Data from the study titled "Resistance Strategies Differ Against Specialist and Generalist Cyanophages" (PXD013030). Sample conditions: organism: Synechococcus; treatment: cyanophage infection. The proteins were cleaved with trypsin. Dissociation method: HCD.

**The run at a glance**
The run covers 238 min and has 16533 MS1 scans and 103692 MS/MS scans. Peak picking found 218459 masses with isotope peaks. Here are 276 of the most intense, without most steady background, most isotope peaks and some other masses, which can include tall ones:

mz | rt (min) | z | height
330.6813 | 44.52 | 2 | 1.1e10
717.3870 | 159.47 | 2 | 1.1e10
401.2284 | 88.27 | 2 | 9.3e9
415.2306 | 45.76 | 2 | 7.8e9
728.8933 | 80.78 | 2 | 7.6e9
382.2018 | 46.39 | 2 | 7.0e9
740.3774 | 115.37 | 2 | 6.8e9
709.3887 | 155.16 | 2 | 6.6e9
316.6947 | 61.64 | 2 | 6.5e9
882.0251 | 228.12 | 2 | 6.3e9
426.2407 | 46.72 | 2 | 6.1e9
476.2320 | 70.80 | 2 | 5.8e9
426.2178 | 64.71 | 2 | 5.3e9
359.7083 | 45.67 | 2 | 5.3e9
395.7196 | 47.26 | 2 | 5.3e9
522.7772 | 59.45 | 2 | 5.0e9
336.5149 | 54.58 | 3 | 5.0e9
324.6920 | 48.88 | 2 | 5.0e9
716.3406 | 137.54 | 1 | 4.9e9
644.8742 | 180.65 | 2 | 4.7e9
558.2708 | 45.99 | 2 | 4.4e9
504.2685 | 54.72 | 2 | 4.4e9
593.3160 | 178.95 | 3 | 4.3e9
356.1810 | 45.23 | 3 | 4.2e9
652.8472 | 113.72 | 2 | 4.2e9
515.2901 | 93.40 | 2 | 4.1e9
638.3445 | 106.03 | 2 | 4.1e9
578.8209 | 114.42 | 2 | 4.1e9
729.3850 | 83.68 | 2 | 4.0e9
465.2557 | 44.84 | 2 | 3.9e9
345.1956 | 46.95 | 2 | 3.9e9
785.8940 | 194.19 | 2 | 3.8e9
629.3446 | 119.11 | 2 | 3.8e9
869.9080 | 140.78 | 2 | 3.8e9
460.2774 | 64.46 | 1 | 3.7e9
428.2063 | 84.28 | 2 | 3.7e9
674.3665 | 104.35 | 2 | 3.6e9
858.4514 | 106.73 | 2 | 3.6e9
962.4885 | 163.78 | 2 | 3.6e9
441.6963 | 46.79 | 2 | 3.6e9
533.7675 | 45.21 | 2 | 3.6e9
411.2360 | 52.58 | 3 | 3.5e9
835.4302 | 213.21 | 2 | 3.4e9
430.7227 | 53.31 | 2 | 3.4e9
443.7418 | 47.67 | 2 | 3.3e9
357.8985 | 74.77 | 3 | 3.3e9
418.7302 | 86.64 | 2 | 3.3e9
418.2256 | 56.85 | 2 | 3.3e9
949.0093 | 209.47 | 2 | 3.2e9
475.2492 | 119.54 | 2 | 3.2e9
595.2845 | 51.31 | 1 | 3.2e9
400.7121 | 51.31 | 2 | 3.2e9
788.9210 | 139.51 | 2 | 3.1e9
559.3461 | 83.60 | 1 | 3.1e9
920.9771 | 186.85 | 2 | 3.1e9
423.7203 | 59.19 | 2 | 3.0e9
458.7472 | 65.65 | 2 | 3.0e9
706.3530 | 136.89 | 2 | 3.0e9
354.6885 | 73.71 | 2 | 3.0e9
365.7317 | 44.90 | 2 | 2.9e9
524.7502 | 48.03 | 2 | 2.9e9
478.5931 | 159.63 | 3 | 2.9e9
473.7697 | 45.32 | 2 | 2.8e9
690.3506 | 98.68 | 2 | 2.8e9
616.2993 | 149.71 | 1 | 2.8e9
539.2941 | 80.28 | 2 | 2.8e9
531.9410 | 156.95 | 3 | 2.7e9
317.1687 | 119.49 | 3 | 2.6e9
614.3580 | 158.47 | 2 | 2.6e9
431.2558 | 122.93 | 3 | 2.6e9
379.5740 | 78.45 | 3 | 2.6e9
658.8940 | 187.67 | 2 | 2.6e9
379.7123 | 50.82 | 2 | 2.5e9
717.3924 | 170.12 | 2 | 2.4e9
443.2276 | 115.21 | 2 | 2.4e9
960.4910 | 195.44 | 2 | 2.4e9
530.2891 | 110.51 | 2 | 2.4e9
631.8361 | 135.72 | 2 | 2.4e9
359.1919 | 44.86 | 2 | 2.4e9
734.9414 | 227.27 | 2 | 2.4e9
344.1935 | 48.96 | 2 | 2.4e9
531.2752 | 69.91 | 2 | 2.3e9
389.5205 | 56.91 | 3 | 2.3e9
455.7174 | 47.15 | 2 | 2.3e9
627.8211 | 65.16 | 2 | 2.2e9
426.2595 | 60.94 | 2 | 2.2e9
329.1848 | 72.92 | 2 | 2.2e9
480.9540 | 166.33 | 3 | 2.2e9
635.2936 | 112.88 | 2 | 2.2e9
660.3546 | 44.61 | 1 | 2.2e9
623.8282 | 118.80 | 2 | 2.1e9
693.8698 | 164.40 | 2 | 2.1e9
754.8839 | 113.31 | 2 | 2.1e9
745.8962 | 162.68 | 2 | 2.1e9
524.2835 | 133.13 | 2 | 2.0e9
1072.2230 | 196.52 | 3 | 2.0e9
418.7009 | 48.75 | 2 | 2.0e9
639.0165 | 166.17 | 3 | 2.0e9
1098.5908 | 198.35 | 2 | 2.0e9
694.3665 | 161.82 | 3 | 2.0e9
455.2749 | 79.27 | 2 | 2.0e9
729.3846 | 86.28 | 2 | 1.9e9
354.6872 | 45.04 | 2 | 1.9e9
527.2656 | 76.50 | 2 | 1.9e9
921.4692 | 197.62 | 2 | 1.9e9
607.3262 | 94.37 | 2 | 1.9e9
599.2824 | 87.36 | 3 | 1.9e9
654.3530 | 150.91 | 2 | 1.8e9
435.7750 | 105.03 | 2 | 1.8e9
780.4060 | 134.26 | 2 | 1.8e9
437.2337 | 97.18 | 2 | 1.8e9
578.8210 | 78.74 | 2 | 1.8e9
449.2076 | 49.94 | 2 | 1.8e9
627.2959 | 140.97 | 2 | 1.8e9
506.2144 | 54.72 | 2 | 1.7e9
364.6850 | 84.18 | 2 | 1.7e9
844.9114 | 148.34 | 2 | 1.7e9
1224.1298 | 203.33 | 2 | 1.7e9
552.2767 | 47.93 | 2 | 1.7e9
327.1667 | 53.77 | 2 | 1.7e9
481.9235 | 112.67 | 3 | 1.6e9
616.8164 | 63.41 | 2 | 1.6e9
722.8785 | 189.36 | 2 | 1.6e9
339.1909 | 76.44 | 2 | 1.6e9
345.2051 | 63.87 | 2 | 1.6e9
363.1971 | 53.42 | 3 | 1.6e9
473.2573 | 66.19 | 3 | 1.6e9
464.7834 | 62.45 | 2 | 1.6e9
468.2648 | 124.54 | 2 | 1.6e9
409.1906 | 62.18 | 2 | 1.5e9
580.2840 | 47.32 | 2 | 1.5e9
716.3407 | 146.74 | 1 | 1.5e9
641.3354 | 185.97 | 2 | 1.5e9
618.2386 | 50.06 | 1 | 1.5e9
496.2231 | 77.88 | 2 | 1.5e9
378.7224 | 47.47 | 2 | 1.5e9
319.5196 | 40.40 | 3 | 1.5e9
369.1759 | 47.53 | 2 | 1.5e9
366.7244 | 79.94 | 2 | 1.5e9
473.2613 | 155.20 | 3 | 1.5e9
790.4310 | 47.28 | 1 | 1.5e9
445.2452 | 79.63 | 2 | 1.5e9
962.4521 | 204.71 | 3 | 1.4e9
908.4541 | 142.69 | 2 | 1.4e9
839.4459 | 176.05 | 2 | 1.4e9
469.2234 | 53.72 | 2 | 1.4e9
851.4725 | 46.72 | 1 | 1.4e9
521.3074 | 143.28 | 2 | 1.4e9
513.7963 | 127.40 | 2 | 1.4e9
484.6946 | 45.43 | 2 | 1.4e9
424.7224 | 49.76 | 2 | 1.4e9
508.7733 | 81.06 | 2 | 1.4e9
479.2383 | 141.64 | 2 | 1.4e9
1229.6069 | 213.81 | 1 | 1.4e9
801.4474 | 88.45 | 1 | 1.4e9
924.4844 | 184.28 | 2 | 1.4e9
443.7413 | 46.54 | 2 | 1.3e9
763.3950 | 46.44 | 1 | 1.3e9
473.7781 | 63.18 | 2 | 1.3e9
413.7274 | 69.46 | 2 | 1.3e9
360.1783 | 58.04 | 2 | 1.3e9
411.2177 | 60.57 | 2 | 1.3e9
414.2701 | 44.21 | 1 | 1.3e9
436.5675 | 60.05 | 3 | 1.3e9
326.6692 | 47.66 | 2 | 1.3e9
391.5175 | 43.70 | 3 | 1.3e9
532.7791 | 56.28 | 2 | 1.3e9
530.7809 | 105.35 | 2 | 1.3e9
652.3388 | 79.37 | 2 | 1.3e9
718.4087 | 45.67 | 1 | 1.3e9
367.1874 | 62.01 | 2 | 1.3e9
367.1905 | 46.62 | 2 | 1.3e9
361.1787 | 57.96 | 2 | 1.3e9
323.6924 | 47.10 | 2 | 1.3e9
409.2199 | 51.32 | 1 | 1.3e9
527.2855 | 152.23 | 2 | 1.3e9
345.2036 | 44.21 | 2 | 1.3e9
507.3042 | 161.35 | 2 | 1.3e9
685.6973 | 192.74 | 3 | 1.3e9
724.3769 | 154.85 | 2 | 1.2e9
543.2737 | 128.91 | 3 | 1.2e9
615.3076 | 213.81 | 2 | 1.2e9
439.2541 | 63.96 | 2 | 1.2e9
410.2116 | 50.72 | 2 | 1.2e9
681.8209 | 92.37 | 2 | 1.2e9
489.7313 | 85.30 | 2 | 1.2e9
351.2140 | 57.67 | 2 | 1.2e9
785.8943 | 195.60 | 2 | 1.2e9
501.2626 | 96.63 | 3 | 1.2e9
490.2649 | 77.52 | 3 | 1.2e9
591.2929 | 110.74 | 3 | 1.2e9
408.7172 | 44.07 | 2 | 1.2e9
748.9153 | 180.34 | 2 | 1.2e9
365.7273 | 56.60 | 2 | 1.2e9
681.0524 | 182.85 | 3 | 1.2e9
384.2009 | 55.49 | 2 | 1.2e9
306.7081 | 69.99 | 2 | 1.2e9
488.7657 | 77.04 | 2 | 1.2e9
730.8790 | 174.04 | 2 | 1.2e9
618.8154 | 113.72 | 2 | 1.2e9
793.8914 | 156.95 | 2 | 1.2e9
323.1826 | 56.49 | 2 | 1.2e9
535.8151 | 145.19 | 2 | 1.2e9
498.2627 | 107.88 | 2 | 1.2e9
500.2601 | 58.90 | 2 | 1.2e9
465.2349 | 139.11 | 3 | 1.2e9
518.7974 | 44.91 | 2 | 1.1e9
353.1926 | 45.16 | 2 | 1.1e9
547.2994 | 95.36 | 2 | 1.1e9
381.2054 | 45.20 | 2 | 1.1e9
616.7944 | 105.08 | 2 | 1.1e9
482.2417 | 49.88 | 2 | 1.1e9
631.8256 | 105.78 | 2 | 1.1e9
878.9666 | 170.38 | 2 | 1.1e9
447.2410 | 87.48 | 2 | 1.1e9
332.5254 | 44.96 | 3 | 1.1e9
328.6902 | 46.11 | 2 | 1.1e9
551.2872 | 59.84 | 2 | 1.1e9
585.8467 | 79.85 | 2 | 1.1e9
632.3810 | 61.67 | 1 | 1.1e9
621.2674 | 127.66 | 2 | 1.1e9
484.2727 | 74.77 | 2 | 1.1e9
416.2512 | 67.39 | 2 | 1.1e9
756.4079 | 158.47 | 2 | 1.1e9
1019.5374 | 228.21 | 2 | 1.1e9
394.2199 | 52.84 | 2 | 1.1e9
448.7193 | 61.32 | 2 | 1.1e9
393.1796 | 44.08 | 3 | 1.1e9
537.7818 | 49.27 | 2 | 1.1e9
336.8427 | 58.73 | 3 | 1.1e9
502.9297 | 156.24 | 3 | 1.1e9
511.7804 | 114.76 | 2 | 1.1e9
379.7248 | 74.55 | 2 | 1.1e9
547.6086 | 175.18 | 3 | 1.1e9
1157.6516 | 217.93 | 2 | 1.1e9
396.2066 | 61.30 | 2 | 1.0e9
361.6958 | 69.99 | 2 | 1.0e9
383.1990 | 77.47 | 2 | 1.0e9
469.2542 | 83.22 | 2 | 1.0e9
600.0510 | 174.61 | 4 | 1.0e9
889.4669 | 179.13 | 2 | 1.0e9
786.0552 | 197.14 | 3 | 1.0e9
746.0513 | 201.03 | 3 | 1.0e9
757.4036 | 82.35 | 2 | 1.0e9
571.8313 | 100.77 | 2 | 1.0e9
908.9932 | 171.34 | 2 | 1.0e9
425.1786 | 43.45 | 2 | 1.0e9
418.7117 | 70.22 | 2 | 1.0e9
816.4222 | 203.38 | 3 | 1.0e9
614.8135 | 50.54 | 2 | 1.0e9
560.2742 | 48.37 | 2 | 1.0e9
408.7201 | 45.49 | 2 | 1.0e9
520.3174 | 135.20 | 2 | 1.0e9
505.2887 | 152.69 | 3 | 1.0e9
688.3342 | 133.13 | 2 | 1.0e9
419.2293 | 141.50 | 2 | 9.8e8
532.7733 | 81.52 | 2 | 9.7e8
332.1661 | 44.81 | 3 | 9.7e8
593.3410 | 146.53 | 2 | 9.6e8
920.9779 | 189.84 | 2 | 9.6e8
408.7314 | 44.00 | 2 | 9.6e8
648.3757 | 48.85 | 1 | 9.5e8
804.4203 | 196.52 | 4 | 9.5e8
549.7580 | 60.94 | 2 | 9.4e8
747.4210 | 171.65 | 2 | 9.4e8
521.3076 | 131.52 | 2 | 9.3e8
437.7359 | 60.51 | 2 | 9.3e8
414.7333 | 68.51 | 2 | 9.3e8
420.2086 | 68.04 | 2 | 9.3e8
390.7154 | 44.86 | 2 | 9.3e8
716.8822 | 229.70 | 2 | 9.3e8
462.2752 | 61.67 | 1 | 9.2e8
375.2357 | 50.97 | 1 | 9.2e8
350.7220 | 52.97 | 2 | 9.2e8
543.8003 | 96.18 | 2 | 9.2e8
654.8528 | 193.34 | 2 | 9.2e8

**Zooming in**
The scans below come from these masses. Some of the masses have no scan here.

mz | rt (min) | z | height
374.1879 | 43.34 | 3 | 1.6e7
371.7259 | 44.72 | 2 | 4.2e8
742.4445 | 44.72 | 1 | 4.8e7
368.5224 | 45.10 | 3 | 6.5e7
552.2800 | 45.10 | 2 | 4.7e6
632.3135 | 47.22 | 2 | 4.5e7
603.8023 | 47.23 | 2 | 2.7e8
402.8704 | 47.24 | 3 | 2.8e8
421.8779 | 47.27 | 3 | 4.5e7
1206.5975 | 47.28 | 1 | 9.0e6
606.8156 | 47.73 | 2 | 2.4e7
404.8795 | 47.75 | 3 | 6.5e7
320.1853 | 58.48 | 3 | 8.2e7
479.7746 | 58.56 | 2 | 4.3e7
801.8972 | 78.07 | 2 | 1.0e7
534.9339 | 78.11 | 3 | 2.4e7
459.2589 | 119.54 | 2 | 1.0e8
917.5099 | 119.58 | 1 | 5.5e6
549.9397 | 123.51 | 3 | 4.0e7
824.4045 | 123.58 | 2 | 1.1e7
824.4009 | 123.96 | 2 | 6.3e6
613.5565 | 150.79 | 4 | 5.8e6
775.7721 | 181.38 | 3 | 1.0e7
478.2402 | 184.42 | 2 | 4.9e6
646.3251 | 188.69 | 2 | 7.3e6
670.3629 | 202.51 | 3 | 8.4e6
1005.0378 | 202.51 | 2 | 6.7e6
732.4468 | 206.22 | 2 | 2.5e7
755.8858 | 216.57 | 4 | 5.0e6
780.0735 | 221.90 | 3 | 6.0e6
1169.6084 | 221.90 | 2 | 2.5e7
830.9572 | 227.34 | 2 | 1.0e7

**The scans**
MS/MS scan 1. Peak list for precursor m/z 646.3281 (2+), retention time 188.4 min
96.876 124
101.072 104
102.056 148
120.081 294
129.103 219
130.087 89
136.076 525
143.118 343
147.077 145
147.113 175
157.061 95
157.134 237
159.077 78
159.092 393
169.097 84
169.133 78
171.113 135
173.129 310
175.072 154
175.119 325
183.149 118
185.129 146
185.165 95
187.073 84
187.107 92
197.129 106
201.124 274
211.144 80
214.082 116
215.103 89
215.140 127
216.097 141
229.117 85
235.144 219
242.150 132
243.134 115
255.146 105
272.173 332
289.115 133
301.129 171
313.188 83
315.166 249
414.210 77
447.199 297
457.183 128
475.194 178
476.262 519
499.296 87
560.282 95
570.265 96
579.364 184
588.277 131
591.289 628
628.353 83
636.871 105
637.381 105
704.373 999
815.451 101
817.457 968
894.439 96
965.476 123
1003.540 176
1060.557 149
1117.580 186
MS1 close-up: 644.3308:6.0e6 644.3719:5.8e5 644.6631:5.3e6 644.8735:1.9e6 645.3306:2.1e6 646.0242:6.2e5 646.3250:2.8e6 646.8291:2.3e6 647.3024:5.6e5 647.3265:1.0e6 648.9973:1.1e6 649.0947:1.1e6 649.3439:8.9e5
Labelled peaks:
mz,ion
120.081,imm F
147.077,a2
157.061,b2-H2O
159.092,imm W
175.072,b2
175.119,y1
201.124,int LD-CO
214.082,b3-H2O
229.117,int LD
255.146,y2-NH3
272.173,y2
289.115,b4
301.129,int GGW
447.199,a5
457.183,b5-H2O
475.194,b5
476.262,y4
560.282,a6
570.265,b6-H2O
588.277,b6
591.289,y5
704.373,y6
817.457,y7
1003.540,y8
1060.557,y9
1117.580,y10
Putative IDs: {"SSGGWLLDGFPR": "very high, 99%"}

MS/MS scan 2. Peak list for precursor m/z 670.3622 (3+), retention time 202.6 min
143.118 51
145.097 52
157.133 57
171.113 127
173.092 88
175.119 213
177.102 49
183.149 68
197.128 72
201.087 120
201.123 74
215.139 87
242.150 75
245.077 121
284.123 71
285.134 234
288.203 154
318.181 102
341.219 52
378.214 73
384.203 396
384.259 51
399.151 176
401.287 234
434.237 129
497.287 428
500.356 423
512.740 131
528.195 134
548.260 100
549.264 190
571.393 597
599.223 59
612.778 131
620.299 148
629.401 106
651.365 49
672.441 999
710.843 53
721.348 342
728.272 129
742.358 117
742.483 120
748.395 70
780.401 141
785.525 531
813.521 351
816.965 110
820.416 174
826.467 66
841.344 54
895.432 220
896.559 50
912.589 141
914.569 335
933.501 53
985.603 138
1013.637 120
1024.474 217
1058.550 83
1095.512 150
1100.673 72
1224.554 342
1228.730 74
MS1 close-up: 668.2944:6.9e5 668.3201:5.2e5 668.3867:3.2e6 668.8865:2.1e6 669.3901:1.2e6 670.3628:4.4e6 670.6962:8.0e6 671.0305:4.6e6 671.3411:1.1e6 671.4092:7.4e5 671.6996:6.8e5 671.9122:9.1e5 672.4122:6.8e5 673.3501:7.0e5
Labelled peaks:
mz,ion
143.118,int AV-CO
145.097,int TA-CO
171.113,int AV
173.092,int TA
175.119,y1
197.128,int LT-H2O
201.087,int EA
215.139,int LT
245.077,int ED
284.123,int PGE
285.134,b2
288.203,y2
384.203,b3
384.259,y3-NH3
399.151,int PGED
401.287,y3
497.287,b4
500.356,y4
512.740,b9++
528.195,int PGEDE
548.260,b10++
571.393,y5
612.778,b11++
651.365,b6
672.441,y6
710.843,b13-H2O++
780.401,b7
785.525,y7
895.432,b8
896.559,y8-H2O
914.569,y8
985.603,y9
1024.474,b9
1095.512,b10
1224.554,b11
Putative IDs: {"FHVLPGEDEAELTAVLLR": "very high, 99%"}

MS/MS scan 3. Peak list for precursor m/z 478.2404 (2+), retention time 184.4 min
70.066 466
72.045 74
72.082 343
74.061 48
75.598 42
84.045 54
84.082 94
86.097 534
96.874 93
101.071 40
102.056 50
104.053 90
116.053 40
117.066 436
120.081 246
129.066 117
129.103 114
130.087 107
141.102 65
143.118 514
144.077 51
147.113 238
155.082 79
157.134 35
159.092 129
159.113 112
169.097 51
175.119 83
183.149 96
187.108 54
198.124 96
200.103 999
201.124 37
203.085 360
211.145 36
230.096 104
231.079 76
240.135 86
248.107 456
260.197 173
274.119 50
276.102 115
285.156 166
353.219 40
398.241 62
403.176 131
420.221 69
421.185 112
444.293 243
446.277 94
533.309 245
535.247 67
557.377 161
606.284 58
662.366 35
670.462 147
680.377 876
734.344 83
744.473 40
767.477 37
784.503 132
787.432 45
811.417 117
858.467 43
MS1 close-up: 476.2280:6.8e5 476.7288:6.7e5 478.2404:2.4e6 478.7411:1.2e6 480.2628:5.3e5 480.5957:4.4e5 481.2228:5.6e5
Labelled peaks:
mz,ion
84.082,imm K-NH3
86.097,imm L/I
104.053,imm M
117.066,a1
120.081,imm F
129.103,y1-H2O
130.087,y1-NH3
147.113,y1
159.092,imm W
248.107,a2
260.197,y2
276.102,b2
403.176,int FSW-H2O
421.185,int FSW
446.277,y3
533.309,y4
662.366,y5-H2O
680.377,y5
811.417,y6
Putative IDs: {"[+57.0215]-SMFSWLK": "moderate, 80%"}

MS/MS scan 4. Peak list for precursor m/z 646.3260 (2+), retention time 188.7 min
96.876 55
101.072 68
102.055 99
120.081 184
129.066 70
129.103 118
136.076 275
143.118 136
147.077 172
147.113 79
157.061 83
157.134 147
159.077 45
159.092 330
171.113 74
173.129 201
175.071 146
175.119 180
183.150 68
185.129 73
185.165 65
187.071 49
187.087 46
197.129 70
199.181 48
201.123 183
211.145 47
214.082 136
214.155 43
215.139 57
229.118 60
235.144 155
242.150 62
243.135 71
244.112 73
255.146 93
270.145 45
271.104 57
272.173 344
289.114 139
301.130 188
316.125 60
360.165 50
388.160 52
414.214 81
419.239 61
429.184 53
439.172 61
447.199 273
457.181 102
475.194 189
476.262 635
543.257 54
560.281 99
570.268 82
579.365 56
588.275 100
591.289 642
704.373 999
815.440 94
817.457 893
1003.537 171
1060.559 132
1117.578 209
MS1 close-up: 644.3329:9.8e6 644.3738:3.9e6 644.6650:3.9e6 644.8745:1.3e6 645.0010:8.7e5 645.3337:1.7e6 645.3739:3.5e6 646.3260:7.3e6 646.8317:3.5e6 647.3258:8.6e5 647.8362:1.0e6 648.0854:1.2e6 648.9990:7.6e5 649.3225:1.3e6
The same precursor as scan 1 and at about the same time. Shared peaks include scan 1's y2, y4, y5, y6, y7, y8, y9 and y10.
Labelled peaks:
mz,ion
120.081,imm F
147.077,a2
157.061,b2-H2O
159.092,imm W
175.071,b2
175.119,y1
201.123,int LD-CO
214.082,b3-H2O
229.118,int LD
255.146,y2-NH3
271.104,b4-H2O
272.173,y2
289.114,b4
301.130,int GGW
388.160,int SGGW
414.214,int GGWL
419.239,y3
447.199,a5
457.181,b5-H2O
475.194,b5
476.262,y4
560.281,a6
570.268,b6-H2O
588.275,b6
591.289,y5
704.373,y6
817.457,y7
1003.537,y8
1060.559,y9
1117.578,y10
Putative IDs: {"SSGGWLLDGFPR": "very high, 99%"}

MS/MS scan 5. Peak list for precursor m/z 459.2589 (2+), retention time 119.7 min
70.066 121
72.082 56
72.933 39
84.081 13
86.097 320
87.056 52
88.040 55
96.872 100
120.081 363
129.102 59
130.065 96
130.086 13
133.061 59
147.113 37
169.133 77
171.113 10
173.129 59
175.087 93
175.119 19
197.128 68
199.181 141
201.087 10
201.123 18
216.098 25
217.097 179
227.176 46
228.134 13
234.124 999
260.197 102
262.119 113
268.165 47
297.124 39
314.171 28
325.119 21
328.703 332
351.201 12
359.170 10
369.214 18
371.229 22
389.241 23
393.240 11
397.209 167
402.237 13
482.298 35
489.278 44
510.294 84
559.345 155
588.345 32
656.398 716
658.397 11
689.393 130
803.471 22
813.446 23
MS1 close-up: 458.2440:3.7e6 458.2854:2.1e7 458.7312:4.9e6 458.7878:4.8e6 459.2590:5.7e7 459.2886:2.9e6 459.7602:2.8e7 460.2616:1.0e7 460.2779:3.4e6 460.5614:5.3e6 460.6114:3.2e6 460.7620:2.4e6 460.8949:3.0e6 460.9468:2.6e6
Labelled peaks:
mz,ion
70.066,imm P
72.082,imm V
84.081,imm K-NH3
86.097,imm L/I
87.056,a1
120.081,imm F
129.102,y1-H2O
130.086,y1-NH3
147.113,y1
169.133,int PV-CO
171.113,int VA
197.128,int PV
201.087,int AE
234.124,a2
260.197,y2
262.119,b2
268.165,int PVA
314.171,int AEL
328.703,y6++
359.170,b3
371.229,y3-H2O
389.241,y3
397.209,int PVAE
402.237,y7++
510.294,int PVAEL
559.345,y5
656.398,y6
803.471,y7
Putative IDs: {"NFPVAELK": "very high, 99%"}

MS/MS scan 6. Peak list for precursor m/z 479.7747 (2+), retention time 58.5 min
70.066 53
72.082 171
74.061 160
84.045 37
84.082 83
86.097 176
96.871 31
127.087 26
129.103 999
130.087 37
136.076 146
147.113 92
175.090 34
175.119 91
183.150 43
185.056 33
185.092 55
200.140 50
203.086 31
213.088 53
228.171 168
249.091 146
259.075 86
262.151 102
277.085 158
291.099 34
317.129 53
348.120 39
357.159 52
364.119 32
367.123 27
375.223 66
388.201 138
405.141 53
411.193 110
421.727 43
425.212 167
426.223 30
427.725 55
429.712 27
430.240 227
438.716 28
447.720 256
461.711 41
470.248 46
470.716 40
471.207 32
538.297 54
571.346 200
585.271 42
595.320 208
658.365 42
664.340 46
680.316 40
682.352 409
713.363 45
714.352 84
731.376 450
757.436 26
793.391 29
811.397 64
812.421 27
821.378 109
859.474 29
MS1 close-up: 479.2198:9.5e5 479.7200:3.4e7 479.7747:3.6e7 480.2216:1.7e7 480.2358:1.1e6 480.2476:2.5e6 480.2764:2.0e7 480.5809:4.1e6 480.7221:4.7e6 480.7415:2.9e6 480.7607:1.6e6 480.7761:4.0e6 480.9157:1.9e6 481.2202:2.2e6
Labelled peaks:
mz,ion
70.066,imm P
72.082,imm V
84.082,imm K-NH3
86.097,imm L/I
129.103,y1-H2O
130.087,y1-NH3
147.113,y1
228.171,b2
357.159,int C[+57.0215]PV
375.223,y3
388.201,b3
421.727,y7-NH3++
430.240,y7++
571.346,y5
713.363,y6-H2O
714.352,y6-NH3
731.376,y6
859.474,y7
Putative IDs: {"VKC[+57.0215]PVLDK": "very high, 99%"}
Another precursor seems to contribute: M[+15.9949]ESGLYSR, charge 2, m/z 479.72; its peaks: y1 175.119, y2 262.151, b2 277.085, b3 364.119, y3 425.212, y4 538.297, y5 595.320, y6 682.352, y7 811.397

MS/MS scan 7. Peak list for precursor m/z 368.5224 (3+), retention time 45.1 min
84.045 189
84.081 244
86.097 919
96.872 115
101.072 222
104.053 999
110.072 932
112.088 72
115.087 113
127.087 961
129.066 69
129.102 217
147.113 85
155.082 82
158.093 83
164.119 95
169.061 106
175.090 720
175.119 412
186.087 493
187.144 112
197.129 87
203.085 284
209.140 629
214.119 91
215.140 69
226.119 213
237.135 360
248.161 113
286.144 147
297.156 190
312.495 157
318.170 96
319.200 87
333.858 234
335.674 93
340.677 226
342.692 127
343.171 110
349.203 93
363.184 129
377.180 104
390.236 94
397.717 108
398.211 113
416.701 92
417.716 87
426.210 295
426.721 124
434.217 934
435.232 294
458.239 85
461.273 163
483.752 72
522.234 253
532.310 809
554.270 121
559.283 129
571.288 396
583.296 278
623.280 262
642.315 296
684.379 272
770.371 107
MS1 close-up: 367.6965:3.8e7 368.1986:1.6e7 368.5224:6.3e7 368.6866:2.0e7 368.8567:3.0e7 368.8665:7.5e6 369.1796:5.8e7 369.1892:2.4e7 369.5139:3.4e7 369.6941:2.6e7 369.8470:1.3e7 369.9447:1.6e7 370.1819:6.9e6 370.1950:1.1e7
Labelled peaks:
mz,ion
84.045,imm Q-NH3
101.072,imm Q
104.053,imm M
110.072,imm H
112.088,imm R-NH3
158.093,y1-NH3
175.119,y1
209.140,a2
237.135,b2
286.144,y5++
297.156,int PQA
335.674,b6++
363.184,y3
377.180,y7-NH3++
434.217,y4
483.752,y9++
642.315,y6
770.371,y7
Putative IDs: {"HVPQAHAGMR": "very high, 99%"}

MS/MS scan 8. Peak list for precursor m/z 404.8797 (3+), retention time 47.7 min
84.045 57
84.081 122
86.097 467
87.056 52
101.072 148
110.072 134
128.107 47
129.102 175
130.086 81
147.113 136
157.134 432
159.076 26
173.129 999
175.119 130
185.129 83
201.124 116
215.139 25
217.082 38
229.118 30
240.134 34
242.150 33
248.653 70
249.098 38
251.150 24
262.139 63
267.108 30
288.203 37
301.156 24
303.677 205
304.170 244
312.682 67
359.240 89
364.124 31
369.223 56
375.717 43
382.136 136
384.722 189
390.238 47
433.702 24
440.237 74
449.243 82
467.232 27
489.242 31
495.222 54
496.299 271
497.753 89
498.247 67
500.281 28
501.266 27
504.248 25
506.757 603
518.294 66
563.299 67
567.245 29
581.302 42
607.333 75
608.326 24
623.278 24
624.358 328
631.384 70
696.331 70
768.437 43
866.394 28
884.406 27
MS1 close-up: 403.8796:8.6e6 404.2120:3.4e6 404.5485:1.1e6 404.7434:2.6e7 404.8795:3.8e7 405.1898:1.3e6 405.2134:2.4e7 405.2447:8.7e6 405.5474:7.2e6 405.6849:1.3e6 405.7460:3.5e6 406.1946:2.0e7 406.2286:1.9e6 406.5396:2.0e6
Labelled peaks:
mz,ion
84.045,imm E-H2O
84.081,imm K-NH3
86.097,imm L/I
101.072,imm Q
110.072,imm H
129.102,y1-H2O
130.086,y1-NH3
147.113,y1
173.129,a2
201.124,b2
229.118,int ID
242.150,int IQ
249.098,int EH-H2O
251.150,int HI
262.139,y2
267.108,int EH
364.124,int DEH-H2O
375.717,y6-H2O++
382.136,int DEH
384.722,y6++
390.238,y3
440.237,y7-H2O++
449.243,y7++
495.222,int IDEH
497.753,y8-H2O++
498.247,y8-NH3++
500.281,y4-H2O
501.266,y4-NH3
506.757,y8++
518.294,y4
563.299,y9++
631.384,y5
768.437,y6
Putative IDs: {"SIDEHIQKDK": "very high, 99%"}

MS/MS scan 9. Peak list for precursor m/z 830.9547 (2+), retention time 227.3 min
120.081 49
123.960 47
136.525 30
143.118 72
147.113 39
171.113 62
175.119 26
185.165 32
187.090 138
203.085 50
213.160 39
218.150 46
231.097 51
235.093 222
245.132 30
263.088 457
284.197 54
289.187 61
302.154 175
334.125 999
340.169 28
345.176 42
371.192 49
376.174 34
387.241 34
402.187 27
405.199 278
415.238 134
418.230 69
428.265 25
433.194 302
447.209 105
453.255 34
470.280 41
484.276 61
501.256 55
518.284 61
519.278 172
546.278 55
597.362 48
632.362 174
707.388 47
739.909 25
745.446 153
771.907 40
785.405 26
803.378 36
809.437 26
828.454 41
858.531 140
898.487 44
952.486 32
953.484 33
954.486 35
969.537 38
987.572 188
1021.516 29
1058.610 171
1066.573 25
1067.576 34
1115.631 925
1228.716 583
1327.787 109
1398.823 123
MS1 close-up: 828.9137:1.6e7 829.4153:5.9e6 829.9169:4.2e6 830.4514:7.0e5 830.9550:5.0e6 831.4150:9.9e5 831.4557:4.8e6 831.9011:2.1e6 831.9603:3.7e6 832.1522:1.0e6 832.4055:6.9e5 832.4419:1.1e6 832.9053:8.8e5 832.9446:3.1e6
Labelled peaks:
mz,ion
143.118,int AV-CO
147.113,y1
171.113,int AV
185.165,int VL-CO
203.085,int MA
213.160,int VL
218.150,y2
231.097,int TE
235.093,a2
263.088,b2
284.197,int AVL
289.187,y3
302.154,int MAV
334.125,b3
371.192,int LGAE
405.199,a4
415.238,int MAVL
418.230,y4
433.194,b4
518.284,a5
519.278,y5
546.278,b5
632.362,y6
745.446,y7
803.378,b8
858.531,y8
987.572,y9
1058.610,y10
1115.631,y11
1228.716,y12
1327.787,y13
1398.823,y14
Putative IDs: {"MMAVLGAELILTEAAK": "very high, 99%"}

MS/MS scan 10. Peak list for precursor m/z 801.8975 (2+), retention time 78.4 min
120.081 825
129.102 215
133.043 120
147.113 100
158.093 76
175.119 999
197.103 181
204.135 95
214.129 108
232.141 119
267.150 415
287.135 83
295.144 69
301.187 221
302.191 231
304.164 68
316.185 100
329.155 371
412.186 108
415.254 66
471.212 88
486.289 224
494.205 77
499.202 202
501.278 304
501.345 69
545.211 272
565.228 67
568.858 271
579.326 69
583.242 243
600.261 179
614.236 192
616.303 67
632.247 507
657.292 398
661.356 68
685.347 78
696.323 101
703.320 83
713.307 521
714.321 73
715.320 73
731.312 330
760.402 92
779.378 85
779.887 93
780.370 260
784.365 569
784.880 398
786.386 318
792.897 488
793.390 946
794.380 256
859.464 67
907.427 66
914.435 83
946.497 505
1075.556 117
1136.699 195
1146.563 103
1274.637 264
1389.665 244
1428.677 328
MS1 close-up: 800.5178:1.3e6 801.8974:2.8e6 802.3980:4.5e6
Labelled peaks:
mz,ion
158.093,y1-NH3
175.119,y1
197.103,b2-NH3
214.129,b2
287.135,y2-NH3
304.164,y2
329.155,b3
657.292,b6
760.402,y7
792.897,precursor-H2O++
793.390,precursor-NH3++
859.464,y8
914.435,b9
946.497,y9
1075.556,y10
1146.563,y11
1274.637,y12
1389.665,y13
1428.677,b14
Putative IDs: {"GRDQAESVANASLER": "very high, 99%"}

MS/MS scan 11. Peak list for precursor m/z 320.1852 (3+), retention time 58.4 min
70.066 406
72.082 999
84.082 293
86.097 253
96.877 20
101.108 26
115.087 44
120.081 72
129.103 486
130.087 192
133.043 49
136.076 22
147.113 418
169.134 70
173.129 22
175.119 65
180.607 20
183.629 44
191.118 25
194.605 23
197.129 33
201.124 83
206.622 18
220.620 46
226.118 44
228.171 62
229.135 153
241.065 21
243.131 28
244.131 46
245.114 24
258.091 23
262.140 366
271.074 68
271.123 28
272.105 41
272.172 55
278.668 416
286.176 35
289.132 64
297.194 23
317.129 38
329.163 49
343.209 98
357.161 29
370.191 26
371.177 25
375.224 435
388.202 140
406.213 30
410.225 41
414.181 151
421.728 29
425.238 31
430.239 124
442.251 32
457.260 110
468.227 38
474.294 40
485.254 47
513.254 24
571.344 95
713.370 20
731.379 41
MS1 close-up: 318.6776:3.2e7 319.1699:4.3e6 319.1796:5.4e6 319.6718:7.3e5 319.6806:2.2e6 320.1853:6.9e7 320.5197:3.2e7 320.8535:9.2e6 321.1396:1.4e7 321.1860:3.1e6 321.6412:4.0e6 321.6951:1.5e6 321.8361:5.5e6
The same neutral mass as scan 6, in a different charge state and at about the same time. Shared peaks include that scan's b2, b3, y1, y3, y5, y6 and y7++.
Labelled peaks:
mz,ion
70.066,imm P
72.082,imm V
84.082,imm K-NH3
86.097,imm L/I
101.108,imm K
129.103,y1-H2O
130.087,y1-NH3
133.043,imm C(cam)
147.113,y1
169.134,int PV-CO
194.605,b3++
197.129,int PV
228.171,b2
229.135,y4-NH3++
243.131,b4++
244.131,y2-H2O
245.114,y2-NH3
258.091,int C[+57.0215]P
262.140,y2
286.176,y5++
289.132,int KC[+57.0215]
357.161,int C[+57.0215]PV
370.191,b3-H2O
371.177,b3-NH3
375.224,y3
388.202,b3
421.728,y7-NH3++
425.238,int PVLD
430.239,y7++
457.260,a4
468.227,b4-NH3
474.294,y4
485.254,b4
571.344,y5
713.370,y6-H2O
731.379,y6
Putative IDs: {"VKC[+57.0215]PVLDK": "very high, 99%"}

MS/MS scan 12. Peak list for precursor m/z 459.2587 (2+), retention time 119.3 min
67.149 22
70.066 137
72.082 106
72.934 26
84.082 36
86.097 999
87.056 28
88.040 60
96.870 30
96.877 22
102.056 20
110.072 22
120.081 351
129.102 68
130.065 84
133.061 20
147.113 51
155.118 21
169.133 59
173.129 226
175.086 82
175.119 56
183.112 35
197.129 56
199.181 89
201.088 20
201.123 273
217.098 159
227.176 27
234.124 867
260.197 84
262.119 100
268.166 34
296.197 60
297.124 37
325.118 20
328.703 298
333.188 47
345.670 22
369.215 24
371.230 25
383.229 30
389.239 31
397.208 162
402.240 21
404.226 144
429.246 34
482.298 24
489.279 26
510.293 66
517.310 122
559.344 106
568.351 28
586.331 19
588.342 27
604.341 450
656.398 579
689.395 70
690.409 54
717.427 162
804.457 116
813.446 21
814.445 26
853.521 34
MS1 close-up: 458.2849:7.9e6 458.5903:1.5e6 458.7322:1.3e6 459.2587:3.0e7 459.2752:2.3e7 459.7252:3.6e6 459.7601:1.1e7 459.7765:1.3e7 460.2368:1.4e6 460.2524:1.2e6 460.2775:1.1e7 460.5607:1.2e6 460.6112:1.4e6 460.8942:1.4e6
The same precursor as scan 5 and at about the same time. The peaks in common include scan 5's b2, y1, y2, y3, y5, y6, y6++ and y7++.
Labelled peaks:
mz,ion
70.066,imm P
72.082,imm V
84.082,imm K-NH3
86.097,imm L/I
87.056,a1
102.056,imm E
120.081,imm F
129.102,y1-H2O
147.113,y1
169.133,int PV-CO
197.129,int PV
201.088,int AE
234.124,a2
260.197,y2
262.119,b2
268.166,int PVA
328.703,y6++
371.230,y3-H2O
389.239,y3
397.208,int PVAE
402.240,y7++
510.293,int PVAEL
559.344,y5
656.398,y6
Putative IDs: {"NFPVAELK": "very high, 99%"}
Another precursor seems to contribute: LSISLASAR, charge 2, m/z 459.27; its peaks: y1 175.119, b2 201.123, y3 333.188, y4 404.226, y5 517.310, y6 604.341, y7 717.427, y8 804.457

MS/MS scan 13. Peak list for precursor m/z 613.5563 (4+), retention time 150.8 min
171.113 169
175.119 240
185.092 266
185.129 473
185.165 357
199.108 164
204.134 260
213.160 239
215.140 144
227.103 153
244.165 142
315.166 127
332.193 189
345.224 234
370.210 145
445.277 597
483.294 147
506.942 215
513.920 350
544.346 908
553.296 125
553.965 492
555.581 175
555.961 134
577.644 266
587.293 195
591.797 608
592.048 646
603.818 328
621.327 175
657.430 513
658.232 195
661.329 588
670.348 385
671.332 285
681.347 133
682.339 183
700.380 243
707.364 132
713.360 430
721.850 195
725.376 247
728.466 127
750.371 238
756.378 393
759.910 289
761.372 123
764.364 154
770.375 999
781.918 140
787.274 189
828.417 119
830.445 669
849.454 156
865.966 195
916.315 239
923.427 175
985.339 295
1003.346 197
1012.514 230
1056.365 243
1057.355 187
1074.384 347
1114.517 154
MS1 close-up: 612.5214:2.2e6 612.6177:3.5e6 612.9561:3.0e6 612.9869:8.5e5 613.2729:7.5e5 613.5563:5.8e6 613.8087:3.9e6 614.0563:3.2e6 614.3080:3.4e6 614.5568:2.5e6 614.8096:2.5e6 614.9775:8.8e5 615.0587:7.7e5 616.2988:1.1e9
Labelled peaks:
mz,ion
175.119,y1
185.092,b2
345.224,y3
553.296,y10++
553.965,y15+++
577.644,y16+++
591.797,y21++++
592.048,y21++++ 13C
603.818,y11++
621.327,y17+++
661.329,y12++
670.348,y18+++
713.360,y19+++
725.376,y13++
756.378,y20+++
781.918,y14++
830.445,y15++
865.966,y16++
Putative IDs: {"SPEEFMAPLKDTASAPYRN[+0.9840]GLR": "high, 90%"}

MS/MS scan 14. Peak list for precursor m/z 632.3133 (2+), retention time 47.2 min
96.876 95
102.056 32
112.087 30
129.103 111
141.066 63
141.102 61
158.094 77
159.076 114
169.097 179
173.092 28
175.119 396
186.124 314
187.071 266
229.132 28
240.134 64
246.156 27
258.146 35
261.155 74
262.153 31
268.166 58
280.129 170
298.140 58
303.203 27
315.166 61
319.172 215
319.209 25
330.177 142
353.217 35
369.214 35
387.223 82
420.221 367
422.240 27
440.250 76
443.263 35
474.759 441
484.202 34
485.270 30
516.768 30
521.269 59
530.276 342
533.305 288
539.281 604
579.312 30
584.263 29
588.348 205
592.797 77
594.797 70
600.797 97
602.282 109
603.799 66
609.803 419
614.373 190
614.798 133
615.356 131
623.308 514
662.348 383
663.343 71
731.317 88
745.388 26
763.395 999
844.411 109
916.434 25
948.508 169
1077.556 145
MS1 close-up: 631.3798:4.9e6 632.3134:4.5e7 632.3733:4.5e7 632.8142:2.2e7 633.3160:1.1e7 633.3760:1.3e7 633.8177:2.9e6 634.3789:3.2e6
Labelled peaks:
mz,ion
102.056,imm E
112.087,imm R-NH3
158.094,y1-NH3
159.076,a2
175.119,y1
187.071,b2
262.153,y2
315.166,int EK[+57.0215]
319.172,y3
420.221,y4
474.759,y8++
484.202,b4-NH3
530.276,y9-H2O++
533.305,y5
539.281,y9++
584.263,b5-H2O
594.797,y10-H2O++
602.282,b5
603.799,y10++
623.308,precursor-H2O++
662.348,y6
731.317,b6
745.388,y7-H2O
763.395,y7
844.411,b7
948.508,y8
1077.556,y9
Putative IDs: {"GEEK[+57.0215]TEITGSR": "high, 90%"}

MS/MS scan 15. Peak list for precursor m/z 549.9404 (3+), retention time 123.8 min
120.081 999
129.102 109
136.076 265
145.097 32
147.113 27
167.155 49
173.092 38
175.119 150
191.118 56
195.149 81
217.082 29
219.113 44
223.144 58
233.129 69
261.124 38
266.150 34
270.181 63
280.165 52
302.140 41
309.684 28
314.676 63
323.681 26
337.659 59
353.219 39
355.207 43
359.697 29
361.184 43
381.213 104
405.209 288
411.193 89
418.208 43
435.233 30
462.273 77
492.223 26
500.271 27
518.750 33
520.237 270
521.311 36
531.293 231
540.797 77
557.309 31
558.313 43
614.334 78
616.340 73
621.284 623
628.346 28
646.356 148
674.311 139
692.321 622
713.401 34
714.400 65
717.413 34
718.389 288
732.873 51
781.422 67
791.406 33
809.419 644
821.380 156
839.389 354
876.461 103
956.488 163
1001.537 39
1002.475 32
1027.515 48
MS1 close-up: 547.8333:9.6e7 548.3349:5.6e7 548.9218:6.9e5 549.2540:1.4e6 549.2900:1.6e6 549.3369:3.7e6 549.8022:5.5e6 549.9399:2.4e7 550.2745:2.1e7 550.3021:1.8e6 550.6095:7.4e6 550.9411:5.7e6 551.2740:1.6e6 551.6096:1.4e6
Labelled peaks:
mz,ion
120.081,imm F
136.076,imm Y
145.097,int AT-CO
173.092,int AT
175.119,y1
191.118,int FA-CO
217.082,int TD
219.113,int FA
233.129,int PY-CO
261.124,int PY
266.150,b5-H2O++
302.140,y5-H2O++
314.676,b6-H2O++
323.681,b6++
337.659,y6-H2O++
405.209,y3
411.193,y7-H2O++
462.273,b4
520.237,y4
531.293,b5-H2O
621.284,y5
628.346,b6-H2O
646.356,b6
674.311,y6-H2O
692.321,y6
781.422,a7
791.406,b7-H2O
809.419,b7
821.380,y7-H2O
839.389,y7
956.488,b8
Putative IDs: {"KGYISPYFATDTER": "very high, 99%"}

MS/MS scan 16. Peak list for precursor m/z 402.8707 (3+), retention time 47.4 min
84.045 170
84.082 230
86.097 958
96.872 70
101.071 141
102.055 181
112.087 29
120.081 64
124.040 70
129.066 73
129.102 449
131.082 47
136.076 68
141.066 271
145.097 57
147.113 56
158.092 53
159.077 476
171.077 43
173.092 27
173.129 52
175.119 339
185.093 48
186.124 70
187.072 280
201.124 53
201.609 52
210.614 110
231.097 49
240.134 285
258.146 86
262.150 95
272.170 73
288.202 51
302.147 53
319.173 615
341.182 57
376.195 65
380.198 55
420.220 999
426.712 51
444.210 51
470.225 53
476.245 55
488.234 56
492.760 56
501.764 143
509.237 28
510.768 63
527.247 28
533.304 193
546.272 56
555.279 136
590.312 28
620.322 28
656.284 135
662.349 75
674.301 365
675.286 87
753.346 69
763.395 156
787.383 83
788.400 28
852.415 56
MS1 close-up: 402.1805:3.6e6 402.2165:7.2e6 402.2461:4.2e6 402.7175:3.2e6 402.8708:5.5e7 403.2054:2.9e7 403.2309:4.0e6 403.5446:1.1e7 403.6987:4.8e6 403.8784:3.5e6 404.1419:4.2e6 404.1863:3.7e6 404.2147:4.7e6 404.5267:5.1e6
Relative to scan 14, this peptide measures about 57.02 Da lighter. Shared peaks include that scan's b2, y1, y2, y3, y4, y5, y6 and y7. Moved by the same mass, divided by the ion's charge: scan 14's b6 to 674.301, b7 to 787.383, y9++ to 510.768.
Labelled peaks:
mz,ion
84.045,imm E-H2O
84.082,imm K-NH3
86.097,imm L/I
102.055,imm E
112.087,imm R-NH3
158.092,y1-NH3
159.077,a2
175.119,y1
187.072,b2
201.609,y4-H2O++
210.614,y4++
231.097,int TE
240.134,int EK-H2O
258.146,int EK
262.150,y2
302.147,y3-NH3
319.173,y3
420.220,y4
444.210,b4
488.234,int EEKT
501.764,y9-H2O++
510.768,y9++
527.247,b5-H2O
533.304,y5
656.284,b6-H2O
662.349,y6
674.301,b6
763.395,y7
787.383,b7
Putative IDs: {"GEEKTEITGSR": "very high, 99%"}

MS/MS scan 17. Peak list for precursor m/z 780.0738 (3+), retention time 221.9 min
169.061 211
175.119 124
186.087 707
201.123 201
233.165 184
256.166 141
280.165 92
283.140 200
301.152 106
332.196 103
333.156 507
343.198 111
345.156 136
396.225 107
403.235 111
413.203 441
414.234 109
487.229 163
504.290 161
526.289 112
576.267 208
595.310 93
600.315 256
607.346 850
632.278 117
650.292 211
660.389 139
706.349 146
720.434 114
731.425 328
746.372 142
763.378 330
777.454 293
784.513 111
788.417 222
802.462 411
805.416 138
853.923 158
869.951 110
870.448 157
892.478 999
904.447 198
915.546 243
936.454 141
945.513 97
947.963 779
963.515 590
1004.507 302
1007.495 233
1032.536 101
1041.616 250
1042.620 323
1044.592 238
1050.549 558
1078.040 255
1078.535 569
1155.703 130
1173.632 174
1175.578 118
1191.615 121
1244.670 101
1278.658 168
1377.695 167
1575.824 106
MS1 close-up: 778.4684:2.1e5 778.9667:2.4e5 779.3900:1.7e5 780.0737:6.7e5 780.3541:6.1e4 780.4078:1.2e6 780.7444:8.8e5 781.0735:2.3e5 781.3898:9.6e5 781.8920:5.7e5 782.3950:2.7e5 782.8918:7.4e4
Labelled peaks:
mz,ion
256.166,b3
343.198,b4
345.156,int SAW
396.225,b5-H2O
413.203,int PTVD
414.234,b5
526.289,int PTVDL
600.315,b6
607.346,y5
720.434,y6
763.378,b7
777.454,y7
788.417,y15++
869.951,y16++
870.448,y16++ 13C
892.478,y8
945.513,y9-H2O
963.515,y9
1032.536,y10-H2O
1050.549,y10
1175.578,b11
1278.658,y12
1575.824,y15
Putative IDs: {"AAISAWYPTVDLSAN[+0.9840]GLPSYLK": "very high, 99%"}

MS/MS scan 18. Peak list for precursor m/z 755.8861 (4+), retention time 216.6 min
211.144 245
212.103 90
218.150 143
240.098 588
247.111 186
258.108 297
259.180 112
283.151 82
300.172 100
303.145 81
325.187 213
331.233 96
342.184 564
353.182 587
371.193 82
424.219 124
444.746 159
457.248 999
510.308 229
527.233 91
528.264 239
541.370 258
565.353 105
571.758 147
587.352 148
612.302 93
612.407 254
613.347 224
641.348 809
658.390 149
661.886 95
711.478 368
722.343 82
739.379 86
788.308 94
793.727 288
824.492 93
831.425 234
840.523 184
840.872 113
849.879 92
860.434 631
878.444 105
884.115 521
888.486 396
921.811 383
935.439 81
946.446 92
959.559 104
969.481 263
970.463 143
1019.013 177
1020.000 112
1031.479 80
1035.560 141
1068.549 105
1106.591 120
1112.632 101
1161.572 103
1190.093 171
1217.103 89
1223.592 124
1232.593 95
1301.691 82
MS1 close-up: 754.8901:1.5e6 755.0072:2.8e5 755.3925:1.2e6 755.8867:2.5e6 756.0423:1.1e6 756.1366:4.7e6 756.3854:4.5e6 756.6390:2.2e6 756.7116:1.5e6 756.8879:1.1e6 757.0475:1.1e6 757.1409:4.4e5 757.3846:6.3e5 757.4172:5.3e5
Labelled peaks:
mz,ion
218.150,y2
240.098,b2-H2O
258.108,b2
331.233,y3
353.182,b3-H2O
371.193,b3
424.219,b4-H2O
541.370,y5
612.302,int PLGNTE
612.407,y6
661.886,y13++
711.478,y7
840.523,y8
969.481,y18++
1019.013,y19++
1068.549,y20++
1112.632,y11
1161.572,y22++
1190.093,y23++
Putative IDs: {"EQLASLGGEVVGEDYLPLGNTEVAPIIAK, carrying a calcium ion in place of two protons (+37.947 Da) at an undetermined site": "high, 90%"}

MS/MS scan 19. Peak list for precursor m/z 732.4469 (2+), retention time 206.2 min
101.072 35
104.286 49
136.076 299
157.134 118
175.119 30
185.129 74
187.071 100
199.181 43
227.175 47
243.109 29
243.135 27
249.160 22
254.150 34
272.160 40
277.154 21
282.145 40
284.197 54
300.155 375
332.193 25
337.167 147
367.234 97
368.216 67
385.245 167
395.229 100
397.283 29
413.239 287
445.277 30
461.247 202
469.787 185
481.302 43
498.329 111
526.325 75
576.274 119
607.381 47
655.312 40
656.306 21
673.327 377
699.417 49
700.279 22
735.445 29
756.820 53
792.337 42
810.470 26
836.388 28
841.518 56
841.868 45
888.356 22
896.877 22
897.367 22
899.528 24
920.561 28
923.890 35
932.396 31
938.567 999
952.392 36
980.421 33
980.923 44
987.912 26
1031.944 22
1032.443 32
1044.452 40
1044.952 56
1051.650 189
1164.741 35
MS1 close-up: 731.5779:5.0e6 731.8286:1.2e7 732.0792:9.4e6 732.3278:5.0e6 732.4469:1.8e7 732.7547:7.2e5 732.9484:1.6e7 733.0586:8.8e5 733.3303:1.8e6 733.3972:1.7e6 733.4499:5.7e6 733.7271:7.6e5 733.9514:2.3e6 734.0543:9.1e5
Labelled peaks:
mz,ion
187.071,b2
199.181,int LI-CO
227.175,int LI
272.160,a3
282.145,b3-H2O
284.197,int GLI
300.155,b3
332.193,y4
385.245,a4
395.229,b4-H2O
397.283,int GLIL
413.239,b4
445.277,y5
469.787,y10++
498.329,a5
526.325,b5
607.381,int PPLSVI
841.518,y9
938.567,y10
1051.650,y11
1164.741,y12
Putative IDs: {"EGLILPPLSVIGAGK": "very high, 99%"}

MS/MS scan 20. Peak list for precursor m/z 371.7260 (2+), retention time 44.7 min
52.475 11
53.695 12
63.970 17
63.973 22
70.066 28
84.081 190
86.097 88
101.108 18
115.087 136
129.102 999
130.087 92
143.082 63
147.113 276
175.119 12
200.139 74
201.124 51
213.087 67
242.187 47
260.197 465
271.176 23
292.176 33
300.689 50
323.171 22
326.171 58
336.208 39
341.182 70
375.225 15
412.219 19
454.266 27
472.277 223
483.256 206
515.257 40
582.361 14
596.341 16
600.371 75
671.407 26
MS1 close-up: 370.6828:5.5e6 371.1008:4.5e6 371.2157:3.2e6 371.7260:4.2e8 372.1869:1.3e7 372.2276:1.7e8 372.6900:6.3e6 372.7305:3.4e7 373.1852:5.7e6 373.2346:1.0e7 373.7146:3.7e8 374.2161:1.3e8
Labelled peaks:
mz,ion
70.066,imm P
84.081,imm K-NH3
86.097,imm L/I
101.108,imm K
115.087,a2
129.102,y1-H2O
130.087,y1-NH3
143.082,b2
147.113,y1
200.139,int AK
213.087,int PD
242.187,y2-H2O
260.197,y2
271.176,b3
292.176,y5-NH3++
300.689,y5++
326.171,int PDI
336.208,y6++
341.182,int KPD
375.225,y3
412.219,int AKPD
454.266,y4-H2O
472.277,y4
483.256,b5
582.361,y5-H2O
596.341,b6
600.371,y5
671.407,y6
Putative IDs: {"AAKPDIK": "very high, 99%"}

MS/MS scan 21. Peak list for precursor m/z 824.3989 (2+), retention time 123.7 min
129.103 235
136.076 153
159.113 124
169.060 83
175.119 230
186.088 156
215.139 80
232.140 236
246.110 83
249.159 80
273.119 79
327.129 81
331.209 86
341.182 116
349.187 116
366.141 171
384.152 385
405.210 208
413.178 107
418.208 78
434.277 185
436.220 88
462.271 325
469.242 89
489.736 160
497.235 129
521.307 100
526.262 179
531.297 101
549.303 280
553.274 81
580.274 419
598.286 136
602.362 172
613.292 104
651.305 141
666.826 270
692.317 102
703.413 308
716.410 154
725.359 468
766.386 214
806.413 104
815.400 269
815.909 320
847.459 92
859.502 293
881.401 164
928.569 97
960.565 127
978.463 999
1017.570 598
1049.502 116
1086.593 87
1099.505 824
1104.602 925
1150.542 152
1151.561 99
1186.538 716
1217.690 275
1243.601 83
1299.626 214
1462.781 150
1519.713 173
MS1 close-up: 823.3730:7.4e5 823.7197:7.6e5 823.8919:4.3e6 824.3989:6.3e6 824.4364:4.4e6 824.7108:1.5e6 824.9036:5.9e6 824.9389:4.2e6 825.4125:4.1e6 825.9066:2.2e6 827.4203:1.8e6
The same neutral mass as scan 15, in a different charge state and at about the same time. Recurring here: that scan's b4, y1, y3 and y6.
Labelled peaks:
mz,ion
136.076,imm Y
175.119,y1
349.187,b3
405.210,y3
434.277,a4
462.271,b4
521.307,a5
531.297,b5-H2O
549.303,b5
580.274,int PYFAT
613.292,b11-H2O++
692.317,y6
815.400,precursor-H2O++
815.909,precursor-H2O++ 13C
1099.505,y9
1186.538,y10
1243.601,b11
1299.626,y11
1519.713,y13
Putative IDs: {"KGYISPYFATDTER": "high, 90%"}

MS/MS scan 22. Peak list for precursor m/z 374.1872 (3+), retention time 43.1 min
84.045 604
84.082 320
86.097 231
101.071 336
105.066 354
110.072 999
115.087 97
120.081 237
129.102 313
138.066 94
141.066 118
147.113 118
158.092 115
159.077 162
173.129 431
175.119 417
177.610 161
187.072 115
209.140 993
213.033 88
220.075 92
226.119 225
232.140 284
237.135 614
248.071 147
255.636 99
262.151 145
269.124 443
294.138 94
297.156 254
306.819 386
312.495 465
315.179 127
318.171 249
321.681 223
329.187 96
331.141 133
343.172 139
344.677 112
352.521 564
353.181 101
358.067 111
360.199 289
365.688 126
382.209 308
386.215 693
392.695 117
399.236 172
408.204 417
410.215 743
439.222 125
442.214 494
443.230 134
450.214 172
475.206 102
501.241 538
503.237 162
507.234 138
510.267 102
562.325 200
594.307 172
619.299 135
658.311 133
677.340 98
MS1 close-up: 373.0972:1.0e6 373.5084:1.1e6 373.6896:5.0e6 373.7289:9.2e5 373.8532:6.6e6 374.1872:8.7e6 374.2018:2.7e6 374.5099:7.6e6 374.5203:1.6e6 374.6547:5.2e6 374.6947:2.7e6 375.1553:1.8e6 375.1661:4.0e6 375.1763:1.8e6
Labelled peaks:
mz,ion
84.045,imm Q-NH3
101.071,imm Q
110.072,imm H
158.092,y1-NH3
175.119,y1
209.140,a2
237.135,b2
294.138,y5++
297.156,int PQA
315.179,y3-CH4SO
352.521,precursor-CH4SO+++
386.215,y4-CH4SO
410.215,y8-CH4SO++
442.214,y8++
450.214,y4
594.307,y6-CH4SO
658.311,y6
Putative IDs: {"HVPQAHAGM[+15.9949]R picked at isotope +1": "very high, 98%"}

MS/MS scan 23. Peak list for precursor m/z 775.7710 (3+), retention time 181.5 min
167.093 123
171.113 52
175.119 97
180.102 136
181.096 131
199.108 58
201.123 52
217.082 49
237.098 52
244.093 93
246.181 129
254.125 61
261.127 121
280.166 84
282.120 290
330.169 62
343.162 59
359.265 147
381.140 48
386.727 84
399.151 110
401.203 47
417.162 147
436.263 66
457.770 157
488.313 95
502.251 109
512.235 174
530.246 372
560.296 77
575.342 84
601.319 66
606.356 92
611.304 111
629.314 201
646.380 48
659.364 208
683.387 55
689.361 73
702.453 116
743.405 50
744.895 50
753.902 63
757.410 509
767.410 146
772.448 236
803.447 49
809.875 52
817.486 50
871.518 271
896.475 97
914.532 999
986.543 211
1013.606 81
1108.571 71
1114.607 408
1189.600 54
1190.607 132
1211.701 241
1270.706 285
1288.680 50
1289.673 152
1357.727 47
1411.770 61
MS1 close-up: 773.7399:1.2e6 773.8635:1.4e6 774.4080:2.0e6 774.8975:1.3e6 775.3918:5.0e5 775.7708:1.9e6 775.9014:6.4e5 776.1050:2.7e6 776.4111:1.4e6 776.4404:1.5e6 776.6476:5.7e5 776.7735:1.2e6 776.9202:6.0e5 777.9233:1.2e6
Labelled peaks:
mz,ion
171.113,int PT-CO
175.119,y1
181.096,int PT-H2O
199.108,int PT
201.123,int TV
217.082,int DT
244.093,int DQ
330.169,int DTI
343.162,int VDQ
386.727,b6++
436.263,b7++
457.770,y8++
560.296,b4
606.356,y11++
611.304,int PTVPDT
659.364,b5
702.453,y6
772.448,b6
817.486,y7
871.518,b7
914.532,y8
986.543,b8
1013.606,y9
1114.607,b9
1211.701,y11
1411.770,b12
Putative IDs: {"RFQQVLVDQPTVPDTISILR": "very high, 99%"}

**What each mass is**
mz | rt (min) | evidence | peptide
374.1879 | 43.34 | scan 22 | HVPQAHAGM[+15.9949]R picked at isotope +1
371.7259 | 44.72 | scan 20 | AAKPDIK
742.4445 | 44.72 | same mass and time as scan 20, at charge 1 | AAKPDIK
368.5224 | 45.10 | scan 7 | HVPQAHAGMR
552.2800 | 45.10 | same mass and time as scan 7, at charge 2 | HVPQAHAGMR
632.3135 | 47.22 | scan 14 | GEEK[+57.0215]TEITGSR
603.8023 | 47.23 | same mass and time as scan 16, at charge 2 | GEEKTEITGSR
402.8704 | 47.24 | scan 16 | GEEKTEITGSR
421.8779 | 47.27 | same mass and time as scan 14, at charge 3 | GEEK[+57.0215]TEITGSR
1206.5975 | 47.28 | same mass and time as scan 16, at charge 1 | GEEKTEITGSR
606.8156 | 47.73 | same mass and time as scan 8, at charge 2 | SIDEHIQKDK
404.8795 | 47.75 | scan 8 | SIDEHIQKDK
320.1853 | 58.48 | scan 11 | VKC[+57.0215]PVLDK
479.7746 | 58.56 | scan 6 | VKC[+57.0215]PVLDK
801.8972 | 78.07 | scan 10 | GRDQAESVANASLER
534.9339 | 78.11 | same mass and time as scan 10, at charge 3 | GRDQAESVANASLER
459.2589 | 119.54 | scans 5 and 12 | NFPVAELK
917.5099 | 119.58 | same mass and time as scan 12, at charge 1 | NFPVAELK
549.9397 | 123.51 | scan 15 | KGYISPYFATDTER
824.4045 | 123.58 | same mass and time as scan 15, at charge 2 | KGYISPYFATDTER
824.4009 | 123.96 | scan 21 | KGYISPYFATDTER
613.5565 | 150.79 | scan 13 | SPEEFMAPLKDTASAPYRN[+0.9840]GLR
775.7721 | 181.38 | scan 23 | RFQQVLVDQPTVPDTISILR
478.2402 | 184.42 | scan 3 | [+57.0215]-SMFSWLK (uncertain)
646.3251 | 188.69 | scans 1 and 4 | SSGGWLLDGFPR
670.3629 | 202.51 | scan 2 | FHVLPGEDEAELTAVLLR
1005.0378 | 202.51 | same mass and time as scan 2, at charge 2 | FHVLPGEDEAELTAVLLR
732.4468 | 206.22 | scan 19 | EGLILPPLSVIGAGK
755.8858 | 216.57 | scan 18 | EQLASLGGEVVGEDYLPLGNTEVAPIIAK plus a calcium ion in place of two protons (+37.947 Da), site not determined
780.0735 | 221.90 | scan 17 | AAISAWYPTVDLSAN[+0.9840]GLPSYLK
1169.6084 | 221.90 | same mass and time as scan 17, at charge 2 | AAISAWYPTVDLSAN[+0.9840]GLPSYLK
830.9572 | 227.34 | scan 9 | MMAVLGAELILTEAAK